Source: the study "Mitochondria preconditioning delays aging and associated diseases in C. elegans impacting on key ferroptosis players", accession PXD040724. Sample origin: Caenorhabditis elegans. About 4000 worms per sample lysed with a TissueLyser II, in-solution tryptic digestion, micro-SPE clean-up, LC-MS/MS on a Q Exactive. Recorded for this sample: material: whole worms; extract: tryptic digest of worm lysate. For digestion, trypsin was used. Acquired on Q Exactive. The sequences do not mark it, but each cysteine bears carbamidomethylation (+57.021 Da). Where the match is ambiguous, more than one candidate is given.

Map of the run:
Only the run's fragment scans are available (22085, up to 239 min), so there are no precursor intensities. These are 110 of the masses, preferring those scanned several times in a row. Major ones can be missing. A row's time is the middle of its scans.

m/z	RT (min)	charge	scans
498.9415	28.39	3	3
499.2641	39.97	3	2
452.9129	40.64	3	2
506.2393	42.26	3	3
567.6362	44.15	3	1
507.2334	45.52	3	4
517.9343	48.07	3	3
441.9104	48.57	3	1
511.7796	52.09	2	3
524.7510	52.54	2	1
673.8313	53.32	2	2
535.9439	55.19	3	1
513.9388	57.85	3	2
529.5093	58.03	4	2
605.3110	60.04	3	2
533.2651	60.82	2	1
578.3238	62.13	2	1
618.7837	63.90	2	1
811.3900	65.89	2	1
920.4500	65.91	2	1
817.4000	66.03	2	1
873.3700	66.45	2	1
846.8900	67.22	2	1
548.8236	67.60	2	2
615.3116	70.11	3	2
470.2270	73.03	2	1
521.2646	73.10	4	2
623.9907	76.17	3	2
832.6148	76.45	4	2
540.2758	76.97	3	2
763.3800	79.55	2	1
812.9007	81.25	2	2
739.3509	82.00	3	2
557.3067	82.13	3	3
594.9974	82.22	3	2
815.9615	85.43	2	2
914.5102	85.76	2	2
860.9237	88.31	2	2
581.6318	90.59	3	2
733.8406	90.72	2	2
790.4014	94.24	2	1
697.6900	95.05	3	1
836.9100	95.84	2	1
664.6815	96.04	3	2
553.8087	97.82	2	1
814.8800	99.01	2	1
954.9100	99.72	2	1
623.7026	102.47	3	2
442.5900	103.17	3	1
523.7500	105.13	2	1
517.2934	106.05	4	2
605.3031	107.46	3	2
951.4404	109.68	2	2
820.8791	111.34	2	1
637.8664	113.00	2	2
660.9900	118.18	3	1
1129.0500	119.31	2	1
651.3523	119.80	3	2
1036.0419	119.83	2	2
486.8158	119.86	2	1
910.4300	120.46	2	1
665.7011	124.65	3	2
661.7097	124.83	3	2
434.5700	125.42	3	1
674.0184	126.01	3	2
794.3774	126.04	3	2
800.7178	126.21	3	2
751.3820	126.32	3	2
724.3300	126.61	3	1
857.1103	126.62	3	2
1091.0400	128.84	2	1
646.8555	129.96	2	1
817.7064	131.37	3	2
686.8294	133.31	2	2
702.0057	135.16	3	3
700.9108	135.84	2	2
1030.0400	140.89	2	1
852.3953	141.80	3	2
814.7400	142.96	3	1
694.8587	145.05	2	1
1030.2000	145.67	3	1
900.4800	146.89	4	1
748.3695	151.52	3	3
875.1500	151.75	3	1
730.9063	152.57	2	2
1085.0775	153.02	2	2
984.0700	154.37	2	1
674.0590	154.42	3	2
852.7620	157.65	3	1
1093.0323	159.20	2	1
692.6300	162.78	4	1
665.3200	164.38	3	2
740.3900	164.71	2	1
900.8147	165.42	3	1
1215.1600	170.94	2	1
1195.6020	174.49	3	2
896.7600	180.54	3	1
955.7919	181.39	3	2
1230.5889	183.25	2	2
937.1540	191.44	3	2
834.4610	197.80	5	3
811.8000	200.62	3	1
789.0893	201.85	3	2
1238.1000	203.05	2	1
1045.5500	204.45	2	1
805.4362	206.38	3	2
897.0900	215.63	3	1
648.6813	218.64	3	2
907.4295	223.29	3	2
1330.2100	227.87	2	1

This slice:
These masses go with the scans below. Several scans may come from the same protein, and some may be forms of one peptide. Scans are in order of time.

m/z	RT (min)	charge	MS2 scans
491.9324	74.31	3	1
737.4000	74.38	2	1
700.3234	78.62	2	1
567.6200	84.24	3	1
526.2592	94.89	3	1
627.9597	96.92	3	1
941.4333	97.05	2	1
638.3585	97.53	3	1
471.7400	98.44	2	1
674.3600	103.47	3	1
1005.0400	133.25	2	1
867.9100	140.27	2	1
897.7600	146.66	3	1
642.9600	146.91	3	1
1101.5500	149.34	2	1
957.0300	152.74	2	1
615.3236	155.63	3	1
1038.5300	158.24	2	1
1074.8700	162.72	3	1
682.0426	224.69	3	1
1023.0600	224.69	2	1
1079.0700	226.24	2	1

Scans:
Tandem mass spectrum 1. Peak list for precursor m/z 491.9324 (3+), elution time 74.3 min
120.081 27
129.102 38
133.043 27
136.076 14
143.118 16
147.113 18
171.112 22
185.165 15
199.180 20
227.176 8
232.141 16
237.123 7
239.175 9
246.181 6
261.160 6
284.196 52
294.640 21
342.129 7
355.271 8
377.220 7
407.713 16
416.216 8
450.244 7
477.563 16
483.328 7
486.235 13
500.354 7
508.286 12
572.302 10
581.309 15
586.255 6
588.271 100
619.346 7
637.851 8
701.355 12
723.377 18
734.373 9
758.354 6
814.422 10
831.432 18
Fragment assignments:
| m/z | ion |
|---|---|
| 147.113 | y1 +K |
| 246.181 | y2 +V |
| 377.220 | y3 +M |
| 619.346 | y5 +EL |
| 734.373 | y6 +D |
| 831.432 | y7 +P |
| 416.216 | y7^2 |
| 355.271 | b3 +KLL |
| 483.328 | b4 +Q |
| 129.102 | y1-H2O |
| 723.377 | b6-NH3 |
| 133.043 | immonium C(cam) |
Hits: {"KLLQCPDELMVK": 0.99}
From: Protein dhs-3 (dhs-3, A5JYX5)

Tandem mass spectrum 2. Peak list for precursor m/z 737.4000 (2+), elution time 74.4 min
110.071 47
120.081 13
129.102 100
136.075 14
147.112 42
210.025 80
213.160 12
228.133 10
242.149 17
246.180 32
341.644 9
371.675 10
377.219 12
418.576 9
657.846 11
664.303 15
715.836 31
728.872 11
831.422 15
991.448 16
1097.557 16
Same neutral mass as scan 1, at another charge and at about the same time. The peaks in common include scan 1's y1, y2, y3 and y7.
Fragment assignments:
| m/z | ion |
|---|---|
| 147.112 | y1 +K |
| 246.180 | y2 +V |
| 377.219 | y3 +M |
| 831.422 | y7 |
| 991.448 | y8 +C |
| 1097.557 | b9 |
| 129.102 | y1-H2O |
| 728.872 | parent-NH3^2 |
Hits: {"KLLQCPDELMVK": 0.90}
From: Protein dhs-3 (dhs-3, A5JYX5)

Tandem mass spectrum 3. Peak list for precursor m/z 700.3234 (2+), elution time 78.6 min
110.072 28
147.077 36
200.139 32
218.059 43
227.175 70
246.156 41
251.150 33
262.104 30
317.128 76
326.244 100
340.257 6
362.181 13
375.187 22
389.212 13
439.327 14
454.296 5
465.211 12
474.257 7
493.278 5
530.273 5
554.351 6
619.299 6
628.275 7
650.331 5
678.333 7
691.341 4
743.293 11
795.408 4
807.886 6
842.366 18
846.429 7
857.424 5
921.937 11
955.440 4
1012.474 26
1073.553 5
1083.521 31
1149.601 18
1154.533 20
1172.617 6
Fragment assignments:
| m/z | ion |
|---|---|
| 465.211 | y4 |
| 628.275 | y5 +Y |
| 743.293 | y6 +D |
| 842.366 | y7 +V |
| 955.440 | y8 +L |
| 1012.474 | y9 +G |
| 1083.521 | y10 +A |
| 218.059 | b2 +CG |
| 317.128 | b3 +V |
Hits: {"CGVAGLVDYCASK": 0.99}
From: Protein dhs-3 (dhs-3, A5JYX5)

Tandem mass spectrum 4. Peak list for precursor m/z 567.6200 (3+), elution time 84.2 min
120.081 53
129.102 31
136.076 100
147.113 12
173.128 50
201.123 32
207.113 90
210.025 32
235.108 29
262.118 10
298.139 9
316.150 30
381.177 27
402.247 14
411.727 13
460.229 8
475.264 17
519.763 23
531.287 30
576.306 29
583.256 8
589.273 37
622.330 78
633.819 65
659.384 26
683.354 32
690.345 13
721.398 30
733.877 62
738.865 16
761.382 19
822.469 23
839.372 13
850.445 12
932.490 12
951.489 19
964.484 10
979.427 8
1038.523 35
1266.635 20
Fragment assignments:
| m/z | ion |
|---|---|
| 402.247 | y3 +INR |
| 531.287 | y4 +E |
| 659.384 | y5 +K |
| 411.727 | y6^2 +Y |
| 951.489 | y7 +E |
| 1038.523 | y8 +S |
| 519.763 | y8^2 |
| 576.306 | y9^2 +L |
| 1266.635 | y10 +D |
| 633.819 | y10^2 |
| 683.354 | y11^2 +V |
| 733.877 | y12^2 +T |
| 235.108 | b2 +AY |
| 207.113 | a2 |
| 173.128 | int. TV-CO |
| 201.123 | int. TV |
| 298.139 | int. TVD-H2O |
| 316.150 | int. TVD |
| 136.076 | immonium Y |
Hits: {"AYTVDLSEYKEINR": 0.99}
From: Protein dhs-3 (dhs-3, A5JYX5)

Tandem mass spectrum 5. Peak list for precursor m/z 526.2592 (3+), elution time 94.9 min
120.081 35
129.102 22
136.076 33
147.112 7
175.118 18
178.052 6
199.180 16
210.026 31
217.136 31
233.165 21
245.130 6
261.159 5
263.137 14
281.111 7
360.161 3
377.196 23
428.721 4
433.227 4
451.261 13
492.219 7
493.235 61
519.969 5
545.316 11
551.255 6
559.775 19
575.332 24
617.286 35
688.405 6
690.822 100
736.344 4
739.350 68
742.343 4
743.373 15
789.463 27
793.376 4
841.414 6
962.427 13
Fragment assignments:
| m/z | ion |
|---|---|
| 175.118 | y1 +R |
| 377.196 | y3 +MA |
| 492.219 | y4 +D |
| 736.344 | y6 +LM |
| 962.427 | y8 +PE |
| 559.775 | y9^2 +R |
| 617.286 | y10^2 +D |
| 690.822 | y11^2 +F |
| 739.350 | y12^2 +P |
| 493.235 | y12^3 |
| 841.414 | b7 |
| 360.161 | y6-NH3^2 |
| 551.255 | y9-NH3^2 |
| 217.136 | int. LM-CO |
| 245.130 | int. LM |
| 742.343 | int. PFDRPE |
| 120.081 | immonium F |
Hits: {"VPFDRPELMDMAR": 0.99}
From: Cns1/TTC4 wheel domain-containing protein (ttc-4, Q09974)

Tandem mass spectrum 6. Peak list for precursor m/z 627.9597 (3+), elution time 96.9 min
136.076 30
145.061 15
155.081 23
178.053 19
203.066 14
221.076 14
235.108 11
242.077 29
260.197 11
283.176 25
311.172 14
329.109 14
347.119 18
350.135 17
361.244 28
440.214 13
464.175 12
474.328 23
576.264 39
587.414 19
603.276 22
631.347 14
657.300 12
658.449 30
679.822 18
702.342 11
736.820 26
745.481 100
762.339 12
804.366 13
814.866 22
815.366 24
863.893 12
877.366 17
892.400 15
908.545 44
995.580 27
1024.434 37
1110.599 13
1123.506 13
Fragment assignments:
| m/z | ion |
|---|---|
| 221.076 | y2 +SD |
| 762.339 | y6 |
| 877.366 | y7 +D |
| 1024.434 | y8 +F |
| 1123.506 | y9 +V |
| 736.820 | y12^2 +GEY |
| 814.866 | y14^2 +GV |
| 311.172 | b4 |
| 203.066 | y2-H2O |
| 350.135 | y3-H2O |
| 283.176 | a4 |
| 440.214 | int. PGVGE |
| 603.276 | int. PGVGEY |
| 136.076 | immonium Y |
| 815.366 | y14^2 M+1 |
Hits: {"VGPGVGEYVFDKEHFSD": 0.99}
From: Ferritin (ftn-2, Q9TYS3)

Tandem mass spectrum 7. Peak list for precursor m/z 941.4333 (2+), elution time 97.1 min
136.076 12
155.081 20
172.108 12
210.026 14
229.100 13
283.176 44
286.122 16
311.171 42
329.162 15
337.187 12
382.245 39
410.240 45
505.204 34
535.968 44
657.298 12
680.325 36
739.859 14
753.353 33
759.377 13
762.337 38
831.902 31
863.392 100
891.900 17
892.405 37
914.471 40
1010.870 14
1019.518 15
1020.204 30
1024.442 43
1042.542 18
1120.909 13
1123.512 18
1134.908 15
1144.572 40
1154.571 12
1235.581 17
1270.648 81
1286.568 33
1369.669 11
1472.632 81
Same neutral mass as scan 6, at another charge and at about the same time. Recurring here: that scan's b4, y6, y8 and y9.
Fragment assignments:
| m/z | ion |
|---|---|
| 505.204 | y4 |
| 762.337 | y6 +KE |
| 1024.442 | y8 +FD |
| 1123.512 | y9 +V |
| 1286.568 | y10 +Y |
| 1472.632 | y12 +GE |
| 863.392 | y15^2 +PGV |
| 891.900 | y16^2 +G |
| 311.171 | b4 |
| 410.240 | b5 +V |
| 283.176 | a4 |
| 382.245 | a5 |
| 155.081 | int. GP |
| 136.076 | immonium Y |
| 892.405 | y16^2 M+1 |
Hits: {"VGPGVGEYVFDKEHFSD": 0.99}
From: Ferritin (ftn-2, Q9TYS3)

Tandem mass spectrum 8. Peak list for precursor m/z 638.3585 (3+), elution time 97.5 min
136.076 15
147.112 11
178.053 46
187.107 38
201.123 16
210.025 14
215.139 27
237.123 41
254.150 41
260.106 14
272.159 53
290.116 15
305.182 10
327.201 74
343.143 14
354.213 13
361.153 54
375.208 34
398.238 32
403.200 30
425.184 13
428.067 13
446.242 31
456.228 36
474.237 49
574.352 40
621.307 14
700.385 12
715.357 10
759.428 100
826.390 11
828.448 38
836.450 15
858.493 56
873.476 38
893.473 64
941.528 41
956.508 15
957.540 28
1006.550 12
Fragment assignments:
| m/z | ion |
|---|---|
| 147.112 | y1 +K |
| 305.182 | y3 +TG |
| 574.352 | y6 +GIV |
| 759.428 | y8 +NA |
| 873.476 | y9 +N |
| 715.357 | b7 |
| 828.448 | b8 +I |
| 941.528 | b9 +L |
| 187.107 | y2-NH3 |
| 327.201 | int. LVN |
Hits: {"SEVGKVDILVNNAGIVTGK": 0.90}
From: Protein dhs-3 (dhs-3, A5JYX5)

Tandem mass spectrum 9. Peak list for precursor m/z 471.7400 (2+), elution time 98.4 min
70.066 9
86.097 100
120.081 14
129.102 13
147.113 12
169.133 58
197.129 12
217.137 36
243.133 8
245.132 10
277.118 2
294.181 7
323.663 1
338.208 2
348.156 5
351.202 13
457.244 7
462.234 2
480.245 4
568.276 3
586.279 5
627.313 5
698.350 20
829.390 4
Fragment assignments:
| m/z | ion |
|---|---|
| 147.113 | y1 +K |
| 351.202 | y3 +FG |
| 480.245 | y4 +E |
| 627.313 | y5 +F |
| 698.350 | y6 +A |
| 829.390 | y7 +M |
| 245.132 | b2 +LM |
| 129.102 | y1-H2O |
| 462.234 | y4-H2O |
| 217.137 | a2 |
| 277.118 | int. FE |
| 348.156 | int. AFE |
| 86.097 | immonium L/I |
| 120.081 | immonium F |
Hits: {"LMAFEFGK": 0.98}
From: Protein dhs-3 (dhs-3, A5JYX5)

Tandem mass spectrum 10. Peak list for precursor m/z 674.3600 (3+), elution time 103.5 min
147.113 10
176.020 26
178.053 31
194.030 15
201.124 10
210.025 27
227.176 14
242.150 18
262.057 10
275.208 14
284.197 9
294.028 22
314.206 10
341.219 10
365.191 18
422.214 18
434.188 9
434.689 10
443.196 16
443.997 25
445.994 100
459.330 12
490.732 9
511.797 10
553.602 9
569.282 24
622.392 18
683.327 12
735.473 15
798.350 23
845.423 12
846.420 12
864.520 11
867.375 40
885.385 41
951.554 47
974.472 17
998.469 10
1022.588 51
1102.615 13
Fragment assignments:
| m/z | ion |
|---|---|
| 147.113 | y1 +K |
| 275.208 | y2 +K |
| 459.330 | y4 +AL |
| 622.392 | y5 +Y |
| 735.473 | y6 +L |
| 864.520 | y7 +E |
| 951.554 | y8 +S |
| 1022.588 | y9 +A |
| 511.797 | y9^2 |
| 365.191 | b4 |
| 422.214 | b5 +G |
| 569.282 | b6 +F |
| 683.327 | b7 +N |
| 798.350 | b8 +D |
| 885.385 | b9 +S |
| 443.196 | b9^2 |
| 998.469 | b10 +L |
| 867.375 | b9-H2O |
| 434.188 | b9-H2O^2 |
| 490.732 | b10-H2O^2 |
| 201.124 | int. SL |
| 434.689 | b9-H2O^2 M+1 |
Hits: {"HGAVGFNDSLASELYALKK picked at isotope +1": 0.99}
From: Protein dhs-3 (dhs-3, A5JYX5)

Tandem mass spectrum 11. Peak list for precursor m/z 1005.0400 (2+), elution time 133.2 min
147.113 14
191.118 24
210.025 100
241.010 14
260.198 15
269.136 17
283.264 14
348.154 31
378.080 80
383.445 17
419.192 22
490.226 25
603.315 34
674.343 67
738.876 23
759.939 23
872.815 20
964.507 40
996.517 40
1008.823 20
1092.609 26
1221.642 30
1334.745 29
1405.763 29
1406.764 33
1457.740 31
Fragment assignments:
| m/z | ion |
|---|---|
| 147.113 | y1 +K |
| 260.198 | y2 +L |
| 964.507 | y8 |
| 1092.609 | y9 +K |
| 1221.642 | y10 +E |
| 1334.745 | y11 +L |
| 1405.763 | y12 +A |
| 759.939 | y13^2 +L |
| 348.154 | b3 +AFE |
| 419.192 | b4 +A |
| 490.226 | b5 +A |
| 603.315 | b6 +L |
| 674.343 | b7 +A |
| 191.118 | a2 |
| 1406.764 | y12 M+1 |
Hits: {"AFEAALALEKFNNESLLK picked at isotope +1": 0.99}
From: Ferritin (ftn-2, Q9TYS3)

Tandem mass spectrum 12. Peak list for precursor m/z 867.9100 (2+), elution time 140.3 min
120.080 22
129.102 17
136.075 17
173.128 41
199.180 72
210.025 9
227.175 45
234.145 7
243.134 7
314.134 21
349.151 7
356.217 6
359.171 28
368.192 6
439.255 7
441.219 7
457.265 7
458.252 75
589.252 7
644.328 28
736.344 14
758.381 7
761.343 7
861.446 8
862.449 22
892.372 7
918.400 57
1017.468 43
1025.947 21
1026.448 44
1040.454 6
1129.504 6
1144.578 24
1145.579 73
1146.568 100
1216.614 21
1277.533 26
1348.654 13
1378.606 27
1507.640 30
Fragment assignments:
| m/z | ion |
|---|---|
| 458.252 | y3 +PWR |
| 644.328 | y4 +W |
| 758.381 | y5 +N |
| 918.400 | y6 +C |
| 1017.468 | y7 +V |
| 1277.533 | y9 +ME |
| 1378.606 | y10 +T |
| 1507.640 | y11 +E |
| 227.175 | b2 +LI |
| 356.217 | b3 +E |
| 457.265 | b4 +T |
| 441.219 | y3-NH3 |
| 1129.504 | y8-NH3 |
| 439.255 | b4-H2O |
| 199.180 | a2 |
| 243.134 | int. IE |
Hits: {"LIETMEVCNWPWR picked at isotope +1": 0.99}
From: UAE_UbL domain-containing protein (CELE_Y71F9AL.12, A0A4V0IJP4)

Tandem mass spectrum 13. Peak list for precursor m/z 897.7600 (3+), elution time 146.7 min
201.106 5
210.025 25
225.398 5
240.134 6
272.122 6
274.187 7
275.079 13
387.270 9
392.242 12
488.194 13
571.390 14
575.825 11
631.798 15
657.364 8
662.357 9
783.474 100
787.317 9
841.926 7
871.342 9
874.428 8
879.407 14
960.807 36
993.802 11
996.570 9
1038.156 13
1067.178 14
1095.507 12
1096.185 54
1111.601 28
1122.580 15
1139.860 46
Fragment assignments: nothing assigned
Hits: unknown

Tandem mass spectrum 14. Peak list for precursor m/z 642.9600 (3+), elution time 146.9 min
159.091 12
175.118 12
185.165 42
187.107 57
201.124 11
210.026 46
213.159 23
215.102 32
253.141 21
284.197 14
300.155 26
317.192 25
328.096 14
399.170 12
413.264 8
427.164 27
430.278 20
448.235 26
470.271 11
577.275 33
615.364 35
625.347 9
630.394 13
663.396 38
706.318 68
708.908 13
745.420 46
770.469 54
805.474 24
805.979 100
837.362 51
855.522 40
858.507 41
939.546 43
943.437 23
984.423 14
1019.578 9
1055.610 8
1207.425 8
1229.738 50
Fragment assignments:
| m/z | ion |
|---|---|
| 175.118 | y1 +R |
| 317.192 | y3 +AA |
| 448.235 | y4 +M |
| 577.275 | y5 +E |
| 706.318 | y6 +E |
| 837.362 | y7 +M |
| 984.423 | y8 +F |
| 943.437 | b8 |
Hits: {"KLDDDLDQFMEEMAAR": 0.90}
From: Cns1/TTC4 wheel domain-containing protein (ttc-4, Q09974)

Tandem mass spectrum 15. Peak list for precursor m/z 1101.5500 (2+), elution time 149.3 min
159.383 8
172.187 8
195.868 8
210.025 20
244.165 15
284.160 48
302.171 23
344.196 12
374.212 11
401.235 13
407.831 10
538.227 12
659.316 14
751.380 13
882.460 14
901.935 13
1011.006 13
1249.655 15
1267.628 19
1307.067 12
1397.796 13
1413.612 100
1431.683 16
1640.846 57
Fragment assignments:
| m/z | ion |
|---|---|
| 1267.628 | y12 |
| 1640.846 | y15 +PIY |
| 302.171 | b3 +TTV |
| 401.235 | b4 +V |
| 284.160 | b3-H2O |
Hits: {"TTVVCPIYINTGMFDGIATK picked at isotope +1": 0.60}
From: Protein dhs-3 (dhs-3, A5JYX5), if the peptide is right

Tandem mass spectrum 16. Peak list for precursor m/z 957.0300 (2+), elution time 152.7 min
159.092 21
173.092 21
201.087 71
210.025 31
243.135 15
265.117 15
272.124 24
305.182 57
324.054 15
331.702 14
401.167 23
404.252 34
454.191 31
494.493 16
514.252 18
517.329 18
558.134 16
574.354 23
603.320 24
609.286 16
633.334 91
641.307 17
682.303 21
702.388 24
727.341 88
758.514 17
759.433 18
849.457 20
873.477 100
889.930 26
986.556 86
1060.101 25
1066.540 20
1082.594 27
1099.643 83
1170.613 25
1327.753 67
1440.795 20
Fragment assignments: nothing assigned
Hits: no confident match

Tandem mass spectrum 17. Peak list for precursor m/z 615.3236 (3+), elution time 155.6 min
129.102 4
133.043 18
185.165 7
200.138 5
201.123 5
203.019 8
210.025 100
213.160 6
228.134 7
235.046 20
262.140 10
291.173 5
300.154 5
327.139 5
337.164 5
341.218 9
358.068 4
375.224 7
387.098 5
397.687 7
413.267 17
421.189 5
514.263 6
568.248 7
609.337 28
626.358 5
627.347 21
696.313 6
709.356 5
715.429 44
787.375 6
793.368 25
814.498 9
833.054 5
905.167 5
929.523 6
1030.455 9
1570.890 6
Fragment assignments:
| m/z | ion |
|---|---|
| 262.140 | y2 +DK |
| 375.224 | y3 +L |
| 715.429 | y6 +LNL |
| 814.498 | y7 +V |
| 929.523 | y8 +D |
| 514.263 | b4 |
| 627.347 | b5 +I |
| 787.375 | b6 +C |
| 1030.455 | b8 +QD |
| 129.102 | y1-H2O |
| 609.337 | b5-H2O |
| 341.218 | int. LNL |
| 133.043 | immonium C(cam) |
Hits: {"ELRDICQDVLNLLDK": 0.99}
From: 14-3-3-like protein 2 (ftt-2, Q20655)

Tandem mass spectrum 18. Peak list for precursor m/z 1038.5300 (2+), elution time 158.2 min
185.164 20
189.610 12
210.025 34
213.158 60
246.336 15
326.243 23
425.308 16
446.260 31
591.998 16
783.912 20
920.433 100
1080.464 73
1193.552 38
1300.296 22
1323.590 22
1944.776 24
Fragment assignments:
| m/z | ion |
|---|---|
| 446.260 | y4 |
| 920.433 | y8 |
| 1080.464 | y9 +C |
| 1193.552 | y10 +L |
| 213.158 | b2 +VI |
| 326.243 | b3 +I |
| 425.308 | b4 +V |
| 185.164 | a2 |
Hits: {"VIIVESLELCPDFDGLEK": 0.90}
From: UAE_UbL domain-containing protein (CELE_Y71F9AL.12, A0A4V0IJP4)

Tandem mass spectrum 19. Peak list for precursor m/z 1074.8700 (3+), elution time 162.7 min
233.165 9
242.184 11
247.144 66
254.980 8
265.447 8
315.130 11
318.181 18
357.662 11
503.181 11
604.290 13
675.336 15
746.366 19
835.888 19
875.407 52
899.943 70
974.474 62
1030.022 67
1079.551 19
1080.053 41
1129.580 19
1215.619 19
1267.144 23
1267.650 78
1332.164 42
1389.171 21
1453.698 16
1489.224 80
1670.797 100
Fragment assignments:
| m/z | ion |
|---|---|
| 604.290 | y5 |
| 675.336 | y6 +A |
| 746.366 | y7 +A |
| 875.407 | y8 +E |
| 974.474 | y9 +V |
| 1215.619 | y11 +QL |
| 1670.797 | y15 |
| 835.888 | y15^2 |
| 899.943 | y16^2 +K |
| 1030.022 | y18^2 +FL |
| 1079.551 | y19^2 +V |
| 1267.144 | y22^2 +FEV |
| 247.144 | b2 +FV |
| 318.181 | b3 +A |
| 242.184 | int. LK |
| 315.130 | int. AEN |
| 1080.053 | y19^2 M+1 |
Hits: {"FVAENEFEVVFLKPNEDQLVEAAEQAEK": 0.90}
From: UAE_UbL domain-containing protein (CELE_Y71F9AL.12, A0A4V0IJP4)

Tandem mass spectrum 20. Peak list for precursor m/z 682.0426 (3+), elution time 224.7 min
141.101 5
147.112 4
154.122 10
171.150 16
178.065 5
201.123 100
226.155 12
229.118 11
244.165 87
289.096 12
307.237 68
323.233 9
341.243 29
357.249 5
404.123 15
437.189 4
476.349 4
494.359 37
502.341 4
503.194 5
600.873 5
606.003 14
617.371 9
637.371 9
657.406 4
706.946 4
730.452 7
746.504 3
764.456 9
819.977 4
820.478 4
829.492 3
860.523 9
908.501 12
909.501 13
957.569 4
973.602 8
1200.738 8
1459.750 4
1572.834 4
Fragment assignments:
| m/z | ion |
|---|---|
| 147.112 | y1 +K |
| 244.165 | y2 +P |
| 357.249 | y3 +I |
| 860.523 | y7 |
| 973.602 | y8 +L |
| 1200.738 | y10 +NL |
| 600.873 | y10^2 |
| 657.406 | y11^2 +L |
| 706.946 | y12^2 +V |
| 764.456 | y13^2 +D |
| 908.501 | y15^2 +CQ |
| 606.003 | y15^3 |
| 229.118 | b2 +DI |
| 226.155 | y2-H2O |
| 819.977 | y14-NH3^2 |
| 201.123 | a2 |
| 289.096 | int. CQ |
| 404.123 | int. CQD |
| 502.341 | int. KFLI |
| 503.194 | int. CQDV |
| 820.478 | y14-NH3^2 M+1 |
Hits: {"DICQDVLNLLDKFLIPK": 0.99}
From: 14-3-3-like protein 2 (ftt-2, Q20655)

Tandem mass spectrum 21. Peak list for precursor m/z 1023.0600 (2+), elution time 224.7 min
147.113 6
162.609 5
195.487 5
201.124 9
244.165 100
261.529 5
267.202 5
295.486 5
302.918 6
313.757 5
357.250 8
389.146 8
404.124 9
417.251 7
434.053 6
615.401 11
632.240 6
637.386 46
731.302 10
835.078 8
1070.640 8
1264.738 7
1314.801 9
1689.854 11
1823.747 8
Relative to scan 20, the neutral mass is about 1.00 Da heavier. Recurring here: scan 20's y1, y2 and y3.
Fragment assignments:
| m/z | ion |
|---|---|
| 147.113 | y1 +K |
| 244.165 | y2 +P |
| 357.250 | y3 +I |
| 1314.801 | y11 |
| 389.146 | b3 +DIC |
| 632.240 | b5 +QD |
| 731.302 | b6 +V |
| 201.124 | a2 |
| 404.124 | int. CQD |
Hits: {"DICQDVLN[+0.9840]LLDKFLIPK": 0.50, "DICQDVLNLLDKFLIPK picked at isotope +1": 0.35}
Deamidation and a 13C precursor both add about 1 Da.
From: 14-3-3-like protein 2 (ftt-2, Q20655)

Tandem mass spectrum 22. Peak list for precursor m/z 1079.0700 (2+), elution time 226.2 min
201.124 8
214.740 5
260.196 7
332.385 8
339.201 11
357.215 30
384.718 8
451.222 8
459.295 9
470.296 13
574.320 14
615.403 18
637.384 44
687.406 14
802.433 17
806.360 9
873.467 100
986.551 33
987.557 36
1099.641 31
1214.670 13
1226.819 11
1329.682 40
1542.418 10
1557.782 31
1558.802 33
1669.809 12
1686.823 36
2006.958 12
Fragment assignments:
| m/z | ion |
|---|---|
| 260.196 | y2 +LK |
| 459.295 | y4 +QA |
| 574.320 | y5 +D |
| 687.406 | y6 +L |
| 802.433 | y7 +D |
| 873.467 | y8 +A |
| 986.551 | y9 +I |
| 1099.641 | y10 +L |
| 1214.670 | y11 +D |
| 1329.682 | y12 +D |
| 1557.782 | y14 +DL |
| 1686.823 | y15 +E |
| 201.124 | b2 +IS |
| 357.215 | b4 +VG |
| 470.296 | b5 +I |
| 1669.809 | y15-NH3 |
| 339.201 | b4-H2O |
| 987.557 | y9 M+1 |
Hits: {"ISVGIEDLDDLIADLDQALK picked at isotope +1": 0.90}
From: a variant or close relative of Putative cystathionine gamma-lyase 2 (cth-2, P55216)

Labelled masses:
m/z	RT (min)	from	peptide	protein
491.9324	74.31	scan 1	KLLQCPDELMVK	dhs-3
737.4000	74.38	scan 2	KLLQCPDELMVK	dhs-3
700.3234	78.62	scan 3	CGVAGLVDYCASK	dhs-3
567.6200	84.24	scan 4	AYTVDLSEYKEINR	dhs-3
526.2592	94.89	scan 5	VPFDRPELMDMAR	ttc-4
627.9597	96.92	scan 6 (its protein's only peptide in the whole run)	VGPGVGEYVFDKEHFSD	ftn-2 (rests on one peptide)
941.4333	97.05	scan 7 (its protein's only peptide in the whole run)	VGPGVGEYVFDKEHFSD	ftn-2 (rests on one peptide)
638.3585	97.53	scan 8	SEVGKVDILVNNAGIVTGK	dhs-3
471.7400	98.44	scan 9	LMAFEFGK	dhs-3
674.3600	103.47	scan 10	HGAVGFNDSLASELYALKK picked at isotope +1	dhs-3
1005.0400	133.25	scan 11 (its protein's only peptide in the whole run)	AFEAALALEKFNNESLLK picked at isotope +1	ftn-2 (rests on one peptide)
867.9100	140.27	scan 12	LIETMEVCNWPWR picked at isotope +1	UAE_UbL domain-containing protein (A0A4V0IJP4)
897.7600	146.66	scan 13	unknown	-
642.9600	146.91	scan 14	KLDDDLDQFMEEMAAR	ttc-4
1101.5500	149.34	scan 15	TTVVCPIYINTGMFDGIATK picked at isotope +1 (uncertain)	dhs-3, if the peptide is right
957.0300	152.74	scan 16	unknown	-
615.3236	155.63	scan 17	ELRDICQDVLNLLDK	ftt-2
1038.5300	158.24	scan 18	VIIVESLELCPDFDGLEK	UAE_UbL domain-containing protein (A0A4V0IJP4)
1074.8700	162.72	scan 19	FVAENEFEVVFLKPNEDQLVEAAEQAEK	UAE_UbL domain-containing protein (A0A4V0IJP4)
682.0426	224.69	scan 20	DICQDVLNLLDKFLIPK	ftt-2
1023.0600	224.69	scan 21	DICQDVLN[+0.9840]LLDKFLIPK (uncertain)	ftt-2
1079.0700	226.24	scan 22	ISVGIEDLDDLIADLDQALK picked at isotope +1	a variant or close relative of cth-2

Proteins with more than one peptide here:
- Scans 1, 2, 3, 4, 8, 9 and 10: 6 peptides of Protein dhs-3 (dhs-3, A5JYX5). These scans cover residues 56-63, 94-107, 114-144 and 182-213 of its 309 residues. Scan 15 may belong here too.
- Scans 5 and 14: 2 peptides of Cns1/TTC4 wheel domain-containing protein (ttc-4, Q09974). These scans cover residues 20-35 and 270-282 of its 419 residues.
- Scans 6, 7 and 11: 2 peptides of Ferritin (ftn-2, Q9TYS3). These scans cover residues 95-112 and 154-170 of its 170 residues.
- Scans 12, 18 and 19: 3 peptides of UAE_UbL domain-containing protein (CELE_Y71F9AL.12, A0A4V0IJP4). These scans cover residues 110-155 and 161-173 of its 299 residues.
- Scans 17, 20 and 21: 2 peptides of 14-3-3-like protein 2 (ftt-2, Q20655). These scans cover residues 91-110 of its 248 residues.